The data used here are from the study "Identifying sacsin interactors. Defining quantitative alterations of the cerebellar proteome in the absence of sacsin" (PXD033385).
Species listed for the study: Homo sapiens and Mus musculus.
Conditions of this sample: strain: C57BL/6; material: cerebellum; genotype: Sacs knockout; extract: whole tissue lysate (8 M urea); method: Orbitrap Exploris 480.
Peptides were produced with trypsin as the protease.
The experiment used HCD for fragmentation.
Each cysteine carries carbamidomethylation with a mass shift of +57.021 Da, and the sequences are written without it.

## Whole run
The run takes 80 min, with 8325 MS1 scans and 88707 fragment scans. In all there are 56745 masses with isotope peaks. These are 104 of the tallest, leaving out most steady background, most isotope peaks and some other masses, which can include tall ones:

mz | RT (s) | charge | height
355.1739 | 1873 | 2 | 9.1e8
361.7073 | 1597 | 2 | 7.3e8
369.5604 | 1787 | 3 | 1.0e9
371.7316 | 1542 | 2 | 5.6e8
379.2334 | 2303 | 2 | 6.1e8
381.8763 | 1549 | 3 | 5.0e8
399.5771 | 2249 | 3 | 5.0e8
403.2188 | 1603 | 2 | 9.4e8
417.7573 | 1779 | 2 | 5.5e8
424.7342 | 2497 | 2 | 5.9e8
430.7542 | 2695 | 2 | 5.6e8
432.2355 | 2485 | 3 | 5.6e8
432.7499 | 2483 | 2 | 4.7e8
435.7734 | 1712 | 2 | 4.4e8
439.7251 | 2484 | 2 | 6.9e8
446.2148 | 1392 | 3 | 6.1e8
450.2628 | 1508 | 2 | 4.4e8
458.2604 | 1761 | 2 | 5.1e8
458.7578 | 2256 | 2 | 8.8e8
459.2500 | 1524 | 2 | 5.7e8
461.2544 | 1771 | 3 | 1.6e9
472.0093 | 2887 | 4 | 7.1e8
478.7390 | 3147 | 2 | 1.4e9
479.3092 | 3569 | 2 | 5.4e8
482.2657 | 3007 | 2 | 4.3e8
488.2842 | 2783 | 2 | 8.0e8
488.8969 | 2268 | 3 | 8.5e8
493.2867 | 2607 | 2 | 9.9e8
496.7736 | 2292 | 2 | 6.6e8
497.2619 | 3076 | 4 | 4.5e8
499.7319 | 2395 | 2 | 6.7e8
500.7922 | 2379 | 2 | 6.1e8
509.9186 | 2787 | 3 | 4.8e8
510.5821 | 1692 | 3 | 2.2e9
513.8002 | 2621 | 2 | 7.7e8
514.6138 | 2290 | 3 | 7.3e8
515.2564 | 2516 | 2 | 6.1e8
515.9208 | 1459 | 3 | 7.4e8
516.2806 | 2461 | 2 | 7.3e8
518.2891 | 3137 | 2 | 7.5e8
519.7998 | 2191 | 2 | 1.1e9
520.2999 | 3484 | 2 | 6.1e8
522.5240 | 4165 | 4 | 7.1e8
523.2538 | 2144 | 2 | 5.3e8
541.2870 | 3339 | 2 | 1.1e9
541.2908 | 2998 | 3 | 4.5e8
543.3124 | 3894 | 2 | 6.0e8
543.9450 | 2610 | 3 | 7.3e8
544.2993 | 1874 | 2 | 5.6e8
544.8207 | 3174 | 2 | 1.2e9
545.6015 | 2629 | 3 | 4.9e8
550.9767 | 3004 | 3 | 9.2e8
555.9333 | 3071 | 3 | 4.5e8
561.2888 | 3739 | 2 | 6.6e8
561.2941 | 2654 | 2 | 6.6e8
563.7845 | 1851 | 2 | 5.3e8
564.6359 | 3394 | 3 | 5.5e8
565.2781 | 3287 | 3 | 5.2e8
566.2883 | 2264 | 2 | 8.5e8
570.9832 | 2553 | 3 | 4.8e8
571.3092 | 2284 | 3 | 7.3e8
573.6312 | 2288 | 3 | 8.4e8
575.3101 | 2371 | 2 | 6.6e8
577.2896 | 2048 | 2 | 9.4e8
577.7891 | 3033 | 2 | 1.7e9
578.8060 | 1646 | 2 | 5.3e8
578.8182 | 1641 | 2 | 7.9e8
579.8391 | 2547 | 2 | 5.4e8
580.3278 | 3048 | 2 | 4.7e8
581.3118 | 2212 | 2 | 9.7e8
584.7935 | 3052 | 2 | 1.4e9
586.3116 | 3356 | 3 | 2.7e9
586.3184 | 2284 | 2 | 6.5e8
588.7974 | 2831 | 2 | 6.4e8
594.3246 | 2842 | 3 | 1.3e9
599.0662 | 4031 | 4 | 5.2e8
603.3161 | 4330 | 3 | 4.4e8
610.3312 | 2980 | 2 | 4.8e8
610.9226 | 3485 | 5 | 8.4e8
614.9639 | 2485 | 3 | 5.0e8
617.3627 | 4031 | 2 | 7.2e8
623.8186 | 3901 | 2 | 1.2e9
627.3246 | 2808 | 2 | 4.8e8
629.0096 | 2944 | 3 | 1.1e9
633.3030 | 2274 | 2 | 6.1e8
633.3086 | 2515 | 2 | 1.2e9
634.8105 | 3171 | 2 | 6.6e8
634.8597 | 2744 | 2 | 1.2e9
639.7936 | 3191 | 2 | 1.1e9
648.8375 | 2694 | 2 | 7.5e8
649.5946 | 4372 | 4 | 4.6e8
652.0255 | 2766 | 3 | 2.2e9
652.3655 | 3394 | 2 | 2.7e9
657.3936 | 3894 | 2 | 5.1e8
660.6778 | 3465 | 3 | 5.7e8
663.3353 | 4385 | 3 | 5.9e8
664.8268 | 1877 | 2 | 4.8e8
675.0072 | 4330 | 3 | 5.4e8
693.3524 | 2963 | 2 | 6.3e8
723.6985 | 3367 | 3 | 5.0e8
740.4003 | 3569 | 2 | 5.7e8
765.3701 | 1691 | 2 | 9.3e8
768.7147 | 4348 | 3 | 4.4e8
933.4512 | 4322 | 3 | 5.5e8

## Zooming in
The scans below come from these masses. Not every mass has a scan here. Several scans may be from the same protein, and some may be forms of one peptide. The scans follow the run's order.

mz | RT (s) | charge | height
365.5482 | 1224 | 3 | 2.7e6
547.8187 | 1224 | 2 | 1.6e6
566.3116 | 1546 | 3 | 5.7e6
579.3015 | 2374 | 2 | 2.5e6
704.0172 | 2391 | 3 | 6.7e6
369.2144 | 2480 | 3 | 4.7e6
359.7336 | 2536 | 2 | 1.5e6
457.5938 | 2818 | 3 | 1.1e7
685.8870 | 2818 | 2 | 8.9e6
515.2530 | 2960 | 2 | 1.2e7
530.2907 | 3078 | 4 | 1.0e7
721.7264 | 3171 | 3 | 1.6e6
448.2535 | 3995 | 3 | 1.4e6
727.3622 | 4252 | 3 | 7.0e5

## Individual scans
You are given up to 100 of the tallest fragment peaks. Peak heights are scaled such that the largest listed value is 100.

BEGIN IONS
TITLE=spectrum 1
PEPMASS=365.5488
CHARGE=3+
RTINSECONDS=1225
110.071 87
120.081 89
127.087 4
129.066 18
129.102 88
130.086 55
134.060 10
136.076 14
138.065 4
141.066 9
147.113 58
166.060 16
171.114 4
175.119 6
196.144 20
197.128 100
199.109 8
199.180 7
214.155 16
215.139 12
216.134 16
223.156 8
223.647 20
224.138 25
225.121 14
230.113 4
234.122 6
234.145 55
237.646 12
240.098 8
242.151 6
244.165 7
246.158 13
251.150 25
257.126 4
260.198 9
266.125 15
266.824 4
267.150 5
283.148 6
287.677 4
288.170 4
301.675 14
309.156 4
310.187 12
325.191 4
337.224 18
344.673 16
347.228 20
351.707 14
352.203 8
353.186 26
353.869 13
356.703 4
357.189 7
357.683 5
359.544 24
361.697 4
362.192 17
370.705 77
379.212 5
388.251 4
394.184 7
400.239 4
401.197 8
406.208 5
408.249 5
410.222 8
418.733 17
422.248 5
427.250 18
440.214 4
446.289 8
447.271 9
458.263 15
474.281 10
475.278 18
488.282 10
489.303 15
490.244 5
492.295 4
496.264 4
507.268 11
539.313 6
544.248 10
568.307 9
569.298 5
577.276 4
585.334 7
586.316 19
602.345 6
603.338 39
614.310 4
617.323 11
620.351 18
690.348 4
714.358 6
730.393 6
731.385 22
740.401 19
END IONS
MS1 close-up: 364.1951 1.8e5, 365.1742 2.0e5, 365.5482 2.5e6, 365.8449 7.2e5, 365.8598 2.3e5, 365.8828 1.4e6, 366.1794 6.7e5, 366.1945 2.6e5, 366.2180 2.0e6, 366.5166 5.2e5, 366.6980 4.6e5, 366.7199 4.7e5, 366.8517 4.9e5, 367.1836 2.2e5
Marked peaks: 147.113 = y1 +K; 234.145 = y2 +S; 347.228 = y3 +L; 475.278 = y4 +Q; 603.338 = y5 +Q; 740.401 = y6 +H; 370.705 = y6^2; 427.250 = y7^2 +I; 242.151 = b2 +QL; 492.295 = b4 +IH; 620.351 = b5 +Q; 129.102 = y1-H2O; 130.086 = y1-NH3; 216.134 = y2-H2O; 458.263 = y4-NH3; 585.334 = y5-H2O; 586.316 = y5-NH3; 361.697 = y6-H2O^2; 362.192 = y6-NH3^2; 418.733 = y7-NH3^2; 224.138 = b2-H2O; 225.121 = b2-NH3; 337.224 = b3-H2O; 474.281 = b4-H2O; 237.646 = b4-H2O^2; 602.345 = b5-H2O; 301.675 = b5-H2O^2; 730.393 = b6-H2O; 731.385 = b6-NH3; 422.248 = b7-H2O^2; 214.155 = a2; 359.544 = precursor-H2O^3; 223.156 = IH-CO internal; 251.150 = IH internal; 257.126 = QQ internal; 266.125 = HQ internal; 394.184 = HQQ internal; 507.268 = IHQQ internal; 110.071 = H immonium
Top hit: QLIHQQLSK (confidence 99%)
Source protein: Centrosomal protein of 76 kDa (Cep76, Q0VEJ0)

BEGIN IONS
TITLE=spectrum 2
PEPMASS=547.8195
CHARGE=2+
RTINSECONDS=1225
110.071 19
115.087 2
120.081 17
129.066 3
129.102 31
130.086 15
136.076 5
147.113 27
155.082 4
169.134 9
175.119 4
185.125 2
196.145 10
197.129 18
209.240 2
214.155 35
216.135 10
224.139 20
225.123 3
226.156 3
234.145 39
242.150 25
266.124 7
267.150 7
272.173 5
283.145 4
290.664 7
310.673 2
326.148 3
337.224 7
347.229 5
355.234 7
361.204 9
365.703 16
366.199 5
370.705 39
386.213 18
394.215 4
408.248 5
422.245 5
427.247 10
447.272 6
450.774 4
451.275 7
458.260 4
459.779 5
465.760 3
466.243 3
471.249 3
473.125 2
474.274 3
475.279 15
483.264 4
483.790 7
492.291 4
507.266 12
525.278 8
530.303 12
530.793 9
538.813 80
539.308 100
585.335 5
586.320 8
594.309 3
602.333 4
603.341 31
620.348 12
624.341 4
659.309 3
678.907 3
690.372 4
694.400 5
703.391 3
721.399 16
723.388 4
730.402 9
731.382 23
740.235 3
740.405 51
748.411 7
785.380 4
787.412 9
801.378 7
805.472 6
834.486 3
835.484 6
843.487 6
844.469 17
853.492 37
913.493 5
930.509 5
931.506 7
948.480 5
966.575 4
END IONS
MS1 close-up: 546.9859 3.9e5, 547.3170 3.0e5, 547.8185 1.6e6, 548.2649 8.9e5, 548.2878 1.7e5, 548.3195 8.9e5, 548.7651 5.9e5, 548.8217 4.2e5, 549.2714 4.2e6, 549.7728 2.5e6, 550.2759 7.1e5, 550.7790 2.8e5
Same neutral mass as scan 1, at another charge and at about the same time. Shared peaks include that scan's b5, y1, y2, y3, y5, y6, y6^2 and y7^2.
Marked peaks: 147.113 = y1 +K; 234.145 = y2 +S; 347.229 = y3 +L; 603.341 = y5 +QQ; 740.405 = y6 +H; 370.705 = y6^2; 853.492 = y7 +I; 427.247 = y7^2; 966.575 = y8 +L; 483.790 = y8^2; 242.150 = b2 +QL; 355.234 = b3 +I; 492.291 = b4 +H; 620.348 = b5 +Q; 748.411 = b6 +Q; 129.102 = y1-H2O; 130.086 = y1-NH3; 216.135 = y2-H2O; 458.260 = y4-NH3; 585.335 = y5-H2O; 586.320 = y5-NH3; 835.484 = y7-H2O; 224.139 = b2-H2O; 225.123 = b2-NH3; 337.224 = b3-H2O; 730.402 = b6-H2O; 731.382 = b6-NH3; 365.703 = b6-H2O^2; 366.199 = b6-NH3^2; 843.487 = b7-H2O; 844.469 = b7-NH3; 422.245 = b7-H2O^2; 930.509 = b8-H2O; 931.506 = b8-NH3; 465.760 = b8-H2O^2; 214.155 = a2; 538.813 = precursor-H2O^2; 539.308 = precursor-NH3^2; 266.124 = HQ internal; 507.266 = IHQQ internal; 110.071 = H immonium
Top hit: QLIHQQLSK (confidence 99%)
Source protein: Centrosomal protein of 76 kDa (Cep76, Q0VEJ0)
Probably co-isolated: RTQPPPKLPVGPSHK, 3+, precursor 546.99. Ions: 386.213 = b3; 483.264 = b4; 525.278 = y5; 721.399 = y7; 805.472 = b7; 834.486 = y8

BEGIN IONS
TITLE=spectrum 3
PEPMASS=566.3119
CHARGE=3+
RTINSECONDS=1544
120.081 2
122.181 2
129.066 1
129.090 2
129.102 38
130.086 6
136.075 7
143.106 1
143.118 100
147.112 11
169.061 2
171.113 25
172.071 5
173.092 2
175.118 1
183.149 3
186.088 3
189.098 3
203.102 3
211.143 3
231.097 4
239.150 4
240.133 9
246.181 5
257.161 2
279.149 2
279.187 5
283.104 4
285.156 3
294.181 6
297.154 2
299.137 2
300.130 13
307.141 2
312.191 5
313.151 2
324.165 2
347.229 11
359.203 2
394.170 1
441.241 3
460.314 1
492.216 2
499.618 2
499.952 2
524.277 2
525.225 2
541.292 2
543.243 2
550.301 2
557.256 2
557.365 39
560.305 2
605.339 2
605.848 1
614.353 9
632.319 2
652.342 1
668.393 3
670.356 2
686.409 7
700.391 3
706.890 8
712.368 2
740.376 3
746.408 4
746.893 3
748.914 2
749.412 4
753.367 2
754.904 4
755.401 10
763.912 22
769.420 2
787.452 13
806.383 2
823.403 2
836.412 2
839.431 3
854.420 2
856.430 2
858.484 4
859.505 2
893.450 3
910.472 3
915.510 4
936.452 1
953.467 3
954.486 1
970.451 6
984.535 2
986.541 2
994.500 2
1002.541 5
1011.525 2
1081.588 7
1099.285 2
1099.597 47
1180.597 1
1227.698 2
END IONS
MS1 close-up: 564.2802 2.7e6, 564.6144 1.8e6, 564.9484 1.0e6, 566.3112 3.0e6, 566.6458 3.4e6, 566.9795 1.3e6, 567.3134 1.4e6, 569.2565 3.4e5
Marked peaks: 147.112 = y1 +K; 246.181 = y2 +V; 347.229 = y3 +T; 460.314 = y4 +I; 557.365 = y5 +P; 279.187 = y5^2; 686.409 = y6 +E; 787.452 = y7 +T; 858.484 = y8 +A; 915.510 = y9 +G; 1002.541 = y10 +S; 1099.597 = y11 +P; 550.301 = y11^2; 1227.698 = y12 +K; 614.353 = y12^2; 706.890 = y14^2 +GQ; 763.912 = y15^2 +N; 171.113 = b2 +GL; 285.156 = b3 +N; 839.431 = b9; 910.472 = b10 +A; 1011.525 = b11 +T; 129.102 = y1-H2O; 130.086 = y1-NH3; 668.393 = y6-H2O; 984.535 = y10-H2O; 1081.588 = y11-H2O; 541.292 = y11-H2O^2; 605.339 = y12-H2O^2; 754.904 = y15-H2O^2; 755.401 = y15-NH3^2; 324.165 = b4-H2O; 893.450 = b10-NH3; 994.500 = b11-NH3; 143.118 = a2; 257.161 = a3; 560.305 = precursor-H2O^3; 129.066 = GA internal; 172.071 = NG internal; 173.092 = AT internal; 183.149 = PI-CO internal; 186.088 = GQ internal; 203.102 = TE-CO internal; 211.143 = PI internal; 231.097 = TE internal; 294.181 = PIT-H2O internal; 300.130 = NGQ internal; 312.191 = PIT internal; 313.151 = PSGA internal; 543.243 = PSGATE internal
Top hit: GLNGQKPSGATEPITVK (confidence 99%)
Source protein: ELAV-like protein 4 (Elavl4, Q61701)

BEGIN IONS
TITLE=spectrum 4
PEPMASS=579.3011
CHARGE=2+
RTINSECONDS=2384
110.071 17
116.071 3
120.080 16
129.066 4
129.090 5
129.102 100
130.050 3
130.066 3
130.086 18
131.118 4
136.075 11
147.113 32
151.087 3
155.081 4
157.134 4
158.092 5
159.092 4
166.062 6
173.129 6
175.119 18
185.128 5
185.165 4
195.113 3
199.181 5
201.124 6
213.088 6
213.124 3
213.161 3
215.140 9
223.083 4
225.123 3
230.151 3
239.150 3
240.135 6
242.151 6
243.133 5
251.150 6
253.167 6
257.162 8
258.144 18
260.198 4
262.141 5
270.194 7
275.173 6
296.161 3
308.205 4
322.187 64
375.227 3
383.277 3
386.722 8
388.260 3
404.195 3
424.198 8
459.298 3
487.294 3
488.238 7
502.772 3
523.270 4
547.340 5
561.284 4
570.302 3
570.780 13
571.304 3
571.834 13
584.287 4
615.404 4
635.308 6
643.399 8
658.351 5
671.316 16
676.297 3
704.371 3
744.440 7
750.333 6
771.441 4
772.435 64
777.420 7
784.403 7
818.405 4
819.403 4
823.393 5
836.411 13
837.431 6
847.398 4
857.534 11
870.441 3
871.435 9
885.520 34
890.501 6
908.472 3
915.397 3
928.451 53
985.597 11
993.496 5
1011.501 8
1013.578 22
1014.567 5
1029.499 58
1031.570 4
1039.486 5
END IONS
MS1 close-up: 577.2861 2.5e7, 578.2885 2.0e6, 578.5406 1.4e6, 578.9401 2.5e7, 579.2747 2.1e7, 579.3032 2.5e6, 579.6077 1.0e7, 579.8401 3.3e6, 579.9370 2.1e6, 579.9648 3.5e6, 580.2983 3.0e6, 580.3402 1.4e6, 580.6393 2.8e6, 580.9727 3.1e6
Marked peaks: 175.119 = y1 +R; 322.187 = y2 +F; 584.287 = y4 +FD; 671.316 = y5 +S; 784.403 = y6 +I; 871.435 = y7 +S; 928.451 = y8 +G; 1029.499 = y9 +T; 230.151 = b2 +KT; 487.294 = b5 +GSI; 836.411 = b8 +SFD; 158.092 = y1-NH3; 1011.501 = y9-H2O; 213.124 = b2-NH3; 704.371 = b7-NH3; 818.405 = b8-H2O; 819.403 = b8-NH3; 570.302 = precursor-H2O^2; 570.780 = precursor-NH3^2; 240.135 = GSI-H2O internal; 258.144 = GSI internal; 120.080 = F immonium
Top hit: KTGSISFDFR (confidence 99%)
Source protein: Neurexin-1 (Nrxn1, Q9CS84)

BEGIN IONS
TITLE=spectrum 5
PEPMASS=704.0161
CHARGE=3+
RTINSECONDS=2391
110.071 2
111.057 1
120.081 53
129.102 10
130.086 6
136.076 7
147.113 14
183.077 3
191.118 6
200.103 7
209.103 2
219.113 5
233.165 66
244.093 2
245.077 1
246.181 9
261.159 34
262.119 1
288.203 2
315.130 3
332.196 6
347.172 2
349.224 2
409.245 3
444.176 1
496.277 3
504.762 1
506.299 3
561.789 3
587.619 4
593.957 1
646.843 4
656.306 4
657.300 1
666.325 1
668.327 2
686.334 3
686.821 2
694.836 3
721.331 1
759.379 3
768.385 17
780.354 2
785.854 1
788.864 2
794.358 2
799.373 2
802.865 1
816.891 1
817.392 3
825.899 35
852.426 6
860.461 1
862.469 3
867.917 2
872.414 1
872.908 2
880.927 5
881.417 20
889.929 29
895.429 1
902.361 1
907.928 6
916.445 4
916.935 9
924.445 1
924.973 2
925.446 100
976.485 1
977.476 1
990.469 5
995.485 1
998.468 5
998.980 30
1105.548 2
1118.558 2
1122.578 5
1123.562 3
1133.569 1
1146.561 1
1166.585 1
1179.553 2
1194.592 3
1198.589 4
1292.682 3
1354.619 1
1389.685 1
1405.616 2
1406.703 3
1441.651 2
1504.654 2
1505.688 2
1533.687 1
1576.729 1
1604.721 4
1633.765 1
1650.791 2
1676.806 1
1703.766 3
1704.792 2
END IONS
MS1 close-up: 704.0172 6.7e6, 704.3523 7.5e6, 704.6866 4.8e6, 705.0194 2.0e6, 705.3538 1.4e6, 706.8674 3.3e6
Marked peaks: 147.113 = y1 +K; 246.181 = y2 +V; 409.245 = y3 +Y; 496.277 = y4 +S; 656.306 = y5 +C; 852.426 = y7 +PV; 1122.578 = y9 +NR; 561.789 = y9^2; 1292.682 = y11 +GI; 646.843 = y11^2; 768.385 = y13^2 +EN; 1650.791 = y14 +D; 825.899 = y14^2; 889.929 = y15^2 +Q; 925.446 = y16^2 +A; 998.980 = y17^2 +F; 666.325 = y17^3; 261.159 = b2 +IF; 332.196 = b3 +A; 129.102 = y1-H2O; 130.086 = y1-NH3; 1105.548 = y9-NH3; 1389.685 = y12-NH3; 759.379 = y13-H2O^2; 1633.765 = y14-NH3; 816.891 = y14-H2O^2; 817.392 = y14-NH3^2; 880.927 = y15-H2O^2; 881.417 = y15-NH3^2; 916.445 = y16-H2O^2; 916.935 = y16-NH3^2; 990.469 = y17-NH3^2; 799.373 = b14-NH3^2; 233.165 = a2; 191.118 = FA-CO internal; 200.103 = AQ internal; 219.113 = FA internal; 244.093 = QD internal; 245.077 = DE internal; 315.130 = AQD internal; 347.172 = FAQ internal; 120.081 = F immonium; 136.076 = Y immonium
Top hit: IFAQDENGINRPVCSYVK (confidence 99%)
Source protein: Centrosomal protein of 76 kDa (Cep76, Q0VEJ0)

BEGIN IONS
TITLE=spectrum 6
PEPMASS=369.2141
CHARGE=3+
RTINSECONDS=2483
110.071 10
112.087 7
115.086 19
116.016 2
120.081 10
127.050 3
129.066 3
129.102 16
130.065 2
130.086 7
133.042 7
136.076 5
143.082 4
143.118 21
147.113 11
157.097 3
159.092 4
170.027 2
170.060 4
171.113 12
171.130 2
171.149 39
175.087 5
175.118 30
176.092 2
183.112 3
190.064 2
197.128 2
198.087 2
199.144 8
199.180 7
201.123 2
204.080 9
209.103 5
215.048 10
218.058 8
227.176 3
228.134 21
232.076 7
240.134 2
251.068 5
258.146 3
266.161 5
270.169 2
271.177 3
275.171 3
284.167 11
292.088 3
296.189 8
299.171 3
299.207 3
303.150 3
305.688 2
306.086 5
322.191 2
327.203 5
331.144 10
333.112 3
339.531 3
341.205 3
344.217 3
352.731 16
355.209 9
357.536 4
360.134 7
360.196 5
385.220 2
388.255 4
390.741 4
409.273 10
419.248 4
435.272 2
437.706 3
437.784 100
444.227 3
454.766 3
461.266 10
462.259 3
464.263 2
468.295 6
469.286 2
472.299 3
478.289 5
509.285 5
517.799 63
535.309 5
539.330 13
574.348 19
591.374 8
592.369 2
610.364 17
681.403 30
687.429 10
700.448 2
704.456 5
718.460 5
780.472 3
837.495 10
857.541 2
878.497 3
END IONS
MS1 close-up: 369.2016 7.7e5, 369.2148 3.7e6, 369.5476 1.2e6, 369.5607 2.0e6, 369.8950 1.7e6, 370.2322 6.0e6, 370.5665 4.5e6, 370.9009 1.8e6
Marked peaks: 175.118 = y1 +R; 478.289 = y3 +FR; 591.374 = y4 +I; 296.189 = y4^2; 704.456 = y5 +I; 352.731 = y5^2; 409.273 = y6^2 +L; 437.784 = y7^2 +G; 517.799 = y8^2 +C; 232.076 = b2 +AC; 461.266 = y3-NH3; 574.348 = y4-NH3; 687.429 = y5-NH3; 344.217 = y5-NH3^2; 857.541 = y7-NH3; 509.285 = y8-NH3^2; 204.080 = a2; 331.144 = CGL internal; 444.227 = CGLI internal; 112.087 = R-NH3 immonium; 120.081 = F immonium; 133.042 = C(cam) immonium
Top hit: ACGLIIFRR (confidence 99%)
Source protein: Bis(5'-nucleosyl)-tetraphosphatase [asymmetrical] (Nudt2, P56380)
Probably co-isolated: VVAGVAAALAHK, 3+, precursor 369.56. Ions: 147.113 = y1; 199.144 = b2; 327.203 = b4; 355.209 = y3; 468.295 = y4; 539.330 = y5; 610.364 = y6; 681.403 = y7; 780.472 = y8; 837.495 = y9

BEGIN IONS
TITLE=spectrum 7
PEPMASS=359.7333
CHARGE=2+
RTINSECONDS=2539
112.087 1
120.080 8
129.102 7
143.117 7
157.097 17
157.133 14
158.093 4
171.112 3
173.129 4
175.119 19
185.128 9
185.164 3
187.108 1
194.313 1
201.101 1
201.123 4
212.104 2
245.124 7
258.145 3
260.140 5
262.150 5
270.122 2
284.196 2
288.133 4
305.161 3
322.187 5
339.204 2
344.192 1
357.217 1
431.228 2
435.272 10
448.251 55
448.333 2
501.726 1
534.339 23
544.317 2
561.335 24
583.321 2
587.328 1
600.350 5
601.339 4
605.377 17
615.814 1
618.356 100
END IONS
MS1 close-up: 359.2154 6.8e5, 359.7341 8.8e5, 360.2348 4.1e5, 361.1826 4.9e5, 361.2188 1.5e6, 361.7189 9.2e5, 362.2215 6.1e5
Marked peaks: no assignments
Top hit: no peptide assigned

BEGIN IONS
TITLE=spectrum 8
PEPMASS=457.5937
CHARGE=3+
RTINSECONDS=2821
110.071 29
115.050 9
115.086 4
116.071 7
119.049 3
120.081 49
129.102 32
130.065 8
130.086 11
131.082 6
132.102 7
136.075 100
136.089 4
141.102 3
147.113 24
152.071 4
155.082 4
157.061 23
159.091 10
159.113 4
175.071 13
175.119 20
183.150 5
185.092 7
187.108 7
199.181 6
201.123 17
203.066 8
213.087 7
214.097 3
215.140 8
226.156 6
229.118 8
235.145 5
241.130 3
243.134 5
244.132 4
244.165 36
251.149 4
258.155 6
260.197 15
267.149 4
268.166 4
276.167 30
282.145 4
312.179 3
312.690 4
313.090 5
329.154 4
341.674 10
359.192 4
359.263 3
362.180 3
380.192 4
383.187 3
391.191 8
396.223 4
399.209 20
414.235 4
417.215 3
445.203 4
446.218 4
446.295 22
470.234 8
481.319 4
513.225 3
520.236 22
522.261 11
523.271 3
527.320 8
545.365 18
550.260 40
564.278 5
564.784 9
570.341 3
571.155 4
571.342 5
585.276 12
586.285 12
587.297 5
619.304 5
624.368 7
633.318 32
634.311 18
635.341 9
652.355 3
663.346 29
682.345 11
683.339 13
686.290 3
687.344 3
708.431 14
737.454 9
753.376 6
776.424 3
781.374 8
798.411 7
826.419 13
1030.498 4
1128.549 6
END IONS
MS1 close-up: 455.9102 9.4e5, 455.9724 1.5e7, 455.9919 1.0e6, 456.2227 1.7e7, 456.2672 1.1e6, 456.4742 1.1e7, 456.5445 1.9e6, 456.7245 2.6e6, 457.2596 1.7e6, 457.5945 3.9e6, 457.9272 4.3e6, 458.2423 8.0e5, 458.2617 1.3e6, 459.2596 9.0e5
Marked peaks: 147.113 = y1 +K; 260.197 = y2 +L; 359.263 = y3 +V; 446.295 = y4 +S; 545.365 = y5 +V; 708.431 = y6 +Y; 258.155 = b2 +TR; 550.260 = b4 +YE; 663.346 = b5 +I; 826.419 = b6 +Y; 129.102 = y1-H2O; 130.086 = y1-NH3; 215.140 = y4-NH3^2; 241.130 = b2-NH3; 798.411 = a6; 136.075 = Y immonium
Top hit: TRYEIYVSVLK (confidence 99%)
Source protein: PH and SEC7 domain-containing protein 3 (Psd3, Q2PFD7)

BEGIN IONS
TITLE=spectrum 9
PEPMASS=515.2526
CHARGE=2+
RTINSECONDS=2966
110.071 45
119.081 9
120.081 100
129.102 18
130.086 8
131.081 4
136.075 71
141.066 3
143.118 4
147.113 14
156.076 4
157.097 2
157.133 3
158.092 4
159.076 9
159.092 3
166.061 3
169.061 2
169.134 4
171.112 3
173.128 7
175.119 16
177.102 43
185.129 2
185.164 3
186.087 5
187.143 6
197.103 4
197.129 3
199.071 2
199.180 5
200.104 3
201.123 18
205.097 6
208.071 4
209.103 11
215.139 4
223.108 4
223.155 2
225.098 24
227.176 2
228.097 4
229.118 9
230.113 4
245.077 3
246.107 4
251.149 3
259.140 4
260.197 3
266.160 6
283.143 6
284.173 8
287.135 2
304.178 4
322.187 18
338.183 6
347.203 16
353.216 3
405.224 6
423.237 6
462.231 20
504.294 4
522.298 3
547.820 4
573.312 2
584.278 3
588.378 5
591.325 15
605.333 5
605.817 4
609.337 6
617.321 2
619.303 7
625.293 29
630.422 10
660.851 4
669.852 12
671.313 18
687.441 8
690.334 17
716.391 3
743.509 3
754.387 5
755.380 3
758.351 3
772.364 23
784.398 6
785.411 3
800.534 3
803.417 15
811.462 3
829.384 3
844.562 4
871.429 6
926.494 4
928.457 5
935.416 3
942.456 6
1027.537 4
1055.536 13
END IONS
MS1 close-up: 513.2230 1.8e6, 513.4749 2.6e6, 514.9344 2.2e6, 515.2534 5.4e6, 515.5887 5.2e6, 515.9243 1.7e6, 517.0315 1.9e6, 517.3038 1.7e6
Relative to scan 4, the neutral mass is about 128.10 Da lighter. The peaks in common include scan 4's y1, y2, y4, y5, y6, y7 and y8.
Marked peaks: 175.119 = y1 +R; 322.187 = y2 +F; 584.278 = y4 +FD; 671.313 = y5 +S; 784.398 = y6 +I; 871.429 = y7 +S; 928.457 = y8 +G; 159.076 = b2 +TG; 246.107 = b3 +S; 158.092 = y1-NH3; 304.178 = y2-H2O; 141.066 = b2-H2O; 228.097 = b3-H2O; 131.081 = a2; 120.081 = F immonium
Top hit: TGSISFDFR (confidence 99%)
Source protein: Neurexin-1 (Nrxn1, Q9CS84)
Probably co-isolated: HALTVSYFYDATR, 3+, precursor 515.26. Ions: 209.103 = b2; 347.203 = y3; 423.237 = b4; 462.231 = y4; 609.337 = b6; 625.293 = y5; 772.364 = y6

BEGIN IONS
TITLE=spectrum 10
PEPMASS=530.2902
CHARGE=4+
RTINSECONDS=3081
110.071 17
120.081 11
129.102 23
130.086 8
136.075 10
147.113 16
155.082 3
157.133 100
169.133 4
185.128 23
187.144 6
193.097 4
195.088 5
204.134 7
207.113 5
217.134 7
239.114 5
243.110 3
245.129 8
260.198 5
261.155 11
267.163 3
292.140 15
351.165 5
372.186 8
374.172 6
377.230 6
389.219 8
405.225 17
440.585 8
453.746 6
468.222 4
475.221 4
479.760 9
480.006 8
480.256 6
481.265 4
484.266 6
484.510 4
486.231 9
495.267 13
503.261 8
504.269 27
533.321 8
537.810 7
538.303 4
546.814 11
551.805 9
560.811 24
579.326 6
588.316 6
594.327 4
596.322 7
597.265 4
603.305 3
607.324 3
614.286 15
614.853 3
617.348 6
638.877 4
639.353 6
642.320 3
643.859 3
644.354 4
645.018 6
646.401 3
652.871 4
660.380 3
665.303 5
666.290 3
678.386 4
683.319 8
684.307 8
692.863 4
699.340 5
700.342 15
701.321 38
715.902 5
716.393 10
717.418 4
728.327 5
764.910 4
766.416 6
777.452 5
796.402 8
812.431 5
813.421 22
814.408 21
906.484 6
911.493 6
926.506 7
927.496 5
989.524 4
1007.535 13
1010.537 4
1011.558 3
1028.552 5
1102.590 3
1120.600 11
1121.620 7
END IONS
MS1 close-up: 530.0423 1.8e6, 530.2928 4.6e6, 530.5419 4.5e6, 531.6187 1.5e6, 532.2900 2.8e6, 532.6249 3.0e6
Marked peaks: no assignments
Top hit: none found

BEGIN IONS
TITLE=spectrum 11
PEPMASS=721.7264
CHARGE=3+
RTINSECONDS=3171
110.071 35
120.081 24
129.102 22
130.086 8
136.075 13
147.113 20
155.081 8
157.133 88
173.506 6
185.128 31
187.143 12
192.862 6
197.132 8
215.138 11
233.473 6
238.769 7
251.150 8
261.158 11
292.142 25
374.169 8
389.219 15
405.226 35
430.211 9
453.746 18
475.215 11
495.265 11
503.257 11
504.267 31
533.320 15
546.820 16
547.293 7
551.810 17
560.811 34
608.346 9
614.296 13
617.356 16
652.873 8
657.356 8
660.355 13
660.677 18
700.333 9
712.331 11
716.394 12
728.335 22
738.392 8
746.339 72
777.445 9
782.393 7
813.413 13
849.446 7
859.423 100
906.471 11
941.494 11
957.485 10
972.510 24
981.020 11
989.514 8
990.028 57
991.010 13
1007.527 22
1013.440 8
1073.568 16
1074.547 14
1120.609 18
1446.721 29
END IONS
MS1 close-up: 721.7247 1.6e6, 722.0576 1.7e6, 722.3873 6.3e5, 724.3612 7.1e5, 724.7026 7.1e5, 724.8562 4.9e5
Marked peaks: 147.113 = y1 +K; 261.158 = y3 +GG; 389.219 = y4 +Q; 503.257 = y5 +N; 746.339 = y7 +S[+27.9949]Q; 859.423 = y8 +L; 430.211 = y8^2; 972.510 = y9 +L; 1073.568 = y10 +T; 1446.721 = y13 +PFE; 941.494 = y17^2; 990.028 = y18^2 +P; 185.128 = b2 +AL; 652.873 = b12^2; 129.102 = y1-H2O; 130.086 = y1-NH3; 614.296 = y6-NH3; 728.335 = y7-H2O; 981.020 = y18-H2O^2; 157.133 = a2; 155.081 = PG internal; 187.143 = TL-CO internal; 215.138 = TL internal; 251.150 = HL internal; 292.142 = PGH internal; 374.169 = PFE internal; 405.226 = LPGH internal; 475.215 = PFET internal; 533.320 = PGHLK internal; 110.071 = H immonium; 120.081 = F immonium
Top hit: ALPGHLKPFETLLS[+27.9949]QNQGGK (confidence 90%)
Source protein: Glutathione S-transferase P 1 (Gstp1, P19157) (or a close relative)

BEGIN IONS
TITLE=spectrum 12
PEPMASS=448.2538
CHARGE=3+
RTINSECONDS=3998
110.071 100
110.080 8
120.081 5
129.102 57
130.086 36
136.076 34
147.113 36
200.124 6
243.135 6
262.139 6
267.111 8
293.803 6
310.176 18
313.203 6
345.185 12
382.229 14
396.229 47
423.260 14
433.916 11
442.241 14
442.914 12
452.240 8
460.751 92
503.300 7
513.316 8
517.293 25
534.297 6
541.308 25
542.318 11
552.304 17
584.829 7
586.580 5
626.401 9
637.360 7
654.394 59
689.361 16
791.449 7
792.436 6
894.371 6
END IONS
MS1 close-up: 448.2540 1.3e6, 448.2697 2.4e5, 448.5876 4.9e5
Marked peaks: 147.113 = y1 +K; 310.176 = y2 +Y; 423.260 = y3 +L; 552.304 = y4 +E; 689.361 = y5 +H; 345.185 = y5^2; 442.241 = b3 +[+43.0058]-LRE; 541.308 = b4 +V; 654.394 = b5 +L; 791.449 = b6 +H; 396.229 = b6^2; 460.751 = b7^2 +E; 517.293 = b8^2 +L; 130.086 = y1-NH3; 534.297 = y4-H2O; 584.829 = y9-H2O^2; 637.360 = b5-NH3; 452.240 = b7-NH3^2; 129.102 = a1; 513.316 = a4; 626.401 = a5; 243.135 = EL internal; 267.111 = HE internal; 110.071 = H immonium; 136.076 = Y immonium
Top hit: [+43.0058]-LREVLHELYK (confidence 85%)
Source protein: V-type proton ATPase subunit C 1 (Atp6v1c1, Q9Z1G3)

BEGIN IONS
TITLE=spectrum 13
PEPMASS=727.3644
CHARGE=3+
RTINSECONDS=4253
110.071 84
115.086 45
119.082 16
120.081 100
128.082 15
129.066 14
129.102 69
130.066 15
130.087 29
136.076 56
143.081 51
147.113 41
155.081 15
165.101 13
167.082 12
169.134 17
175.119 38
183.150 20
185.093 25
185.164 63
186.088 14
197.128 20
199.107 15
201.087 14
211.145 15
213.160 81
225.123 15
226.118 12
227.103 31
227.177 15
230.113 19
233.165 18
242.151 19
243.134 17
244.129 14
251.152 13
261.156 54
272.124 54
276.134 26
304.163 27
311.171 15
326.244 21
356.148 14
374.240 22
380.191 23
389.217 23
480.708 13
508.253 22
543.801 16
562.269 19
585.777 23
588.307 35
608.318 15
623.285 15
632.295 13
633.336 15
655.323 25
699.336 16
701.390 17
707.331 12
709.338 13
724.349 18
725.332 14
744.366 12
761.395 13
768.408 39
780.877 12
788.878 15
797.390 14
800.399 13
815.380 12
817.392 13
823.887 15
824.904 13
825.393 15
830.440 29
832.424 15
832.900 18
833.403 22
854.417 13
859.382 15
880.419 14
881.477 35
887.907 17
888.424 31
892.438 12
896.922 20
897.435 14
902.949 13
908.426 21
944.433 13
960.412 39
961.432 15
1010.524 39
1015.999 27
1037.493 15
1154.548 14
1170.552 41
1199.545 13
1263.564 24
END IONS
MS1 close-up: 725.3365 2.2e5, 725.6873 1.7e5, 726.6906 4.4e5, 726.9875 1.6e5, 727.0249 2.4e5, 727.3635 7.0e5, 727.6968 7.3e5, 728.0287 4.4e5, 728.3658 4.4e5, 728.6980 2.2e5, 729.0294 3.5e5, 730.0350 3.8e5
Marked peaks: 147.113 = y1 +K; 261.156 = y2 +N; 374.240 = y3 +I; 633.336 = y5 +GW[+15.9949]; 761.395 = y6 +Q; 908.426 = y7 +M[+15.9949]; 1263.564 = y10 +PEE; 213.160 = b2 +VL; 326.244 = b3 +L; 129.102 = y1-H2O; 130.087 = y1-NH3; 244.129 = y2-NH3; 744.366 = y6-NH3; 623.285 = y10-H2O^2; 185.164 = a2; 356.148 = PEE internal; 389.217 = LFQ internal; 120.081 = F immonium
Top hit: VLLFQTQSPEEM[+15.9949]QGW[+15.9949]INK (confidence 35%)
Source protein: PH and SEC7 domain-containing protein 3 (Psd3, Q2PFD7), if the peptide is right

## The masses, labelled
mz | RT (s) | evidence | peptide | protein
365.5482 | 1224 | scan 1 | QLIHQQLSK | Cep76
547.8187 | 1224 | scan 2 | QLIHQQLSK | Cep76
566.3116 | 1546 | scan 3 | GLNGQKPSGATEPITVK | Elavl4
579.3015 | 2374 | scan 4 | KTGSISFDFR | Nrxn1
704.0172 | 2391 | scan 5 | IFAQDENGINRPVCSYVK | Cep76
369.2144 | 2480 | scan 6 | ACGLIIFRR | Nudt2
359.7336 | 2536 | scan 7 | not assigned | -
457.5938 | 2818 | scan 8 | TRYEIYVSVLK | Psd3
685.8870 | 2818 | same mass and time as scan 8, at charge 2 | TRYEIYVSVLK | Psd3
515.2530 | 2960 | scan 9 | TGSISFDFR | Nrxn1
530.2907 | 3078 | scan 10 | not assigned | -
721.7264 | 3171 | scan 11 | ALPGHLKPFETLLS[+27.9949]QNQGGK | Gstp1 (or a close relative)
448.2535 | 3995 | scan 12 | [+43.0058]-LREVLHELYK | Atp6v1c1
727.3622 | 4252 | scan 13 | VLLFQTQSPEEM[+15.9949]QGW[+15.9949]INK (only a guess) | Psd3, if the peptide is right

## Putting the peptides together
- Scans 1, 2 and 5: 2 peptides of Centrosomal protein of 76 kDa (Cep76, Q0VEJ0). These scans cover residues 13-21 and 308-325 of its 659 residues.
- Scans 4 and 9: 2 peptides of Neurexin-1 (Nrxn1, Q9CS84). These scans cover residues 507-516 of its 1514 residues.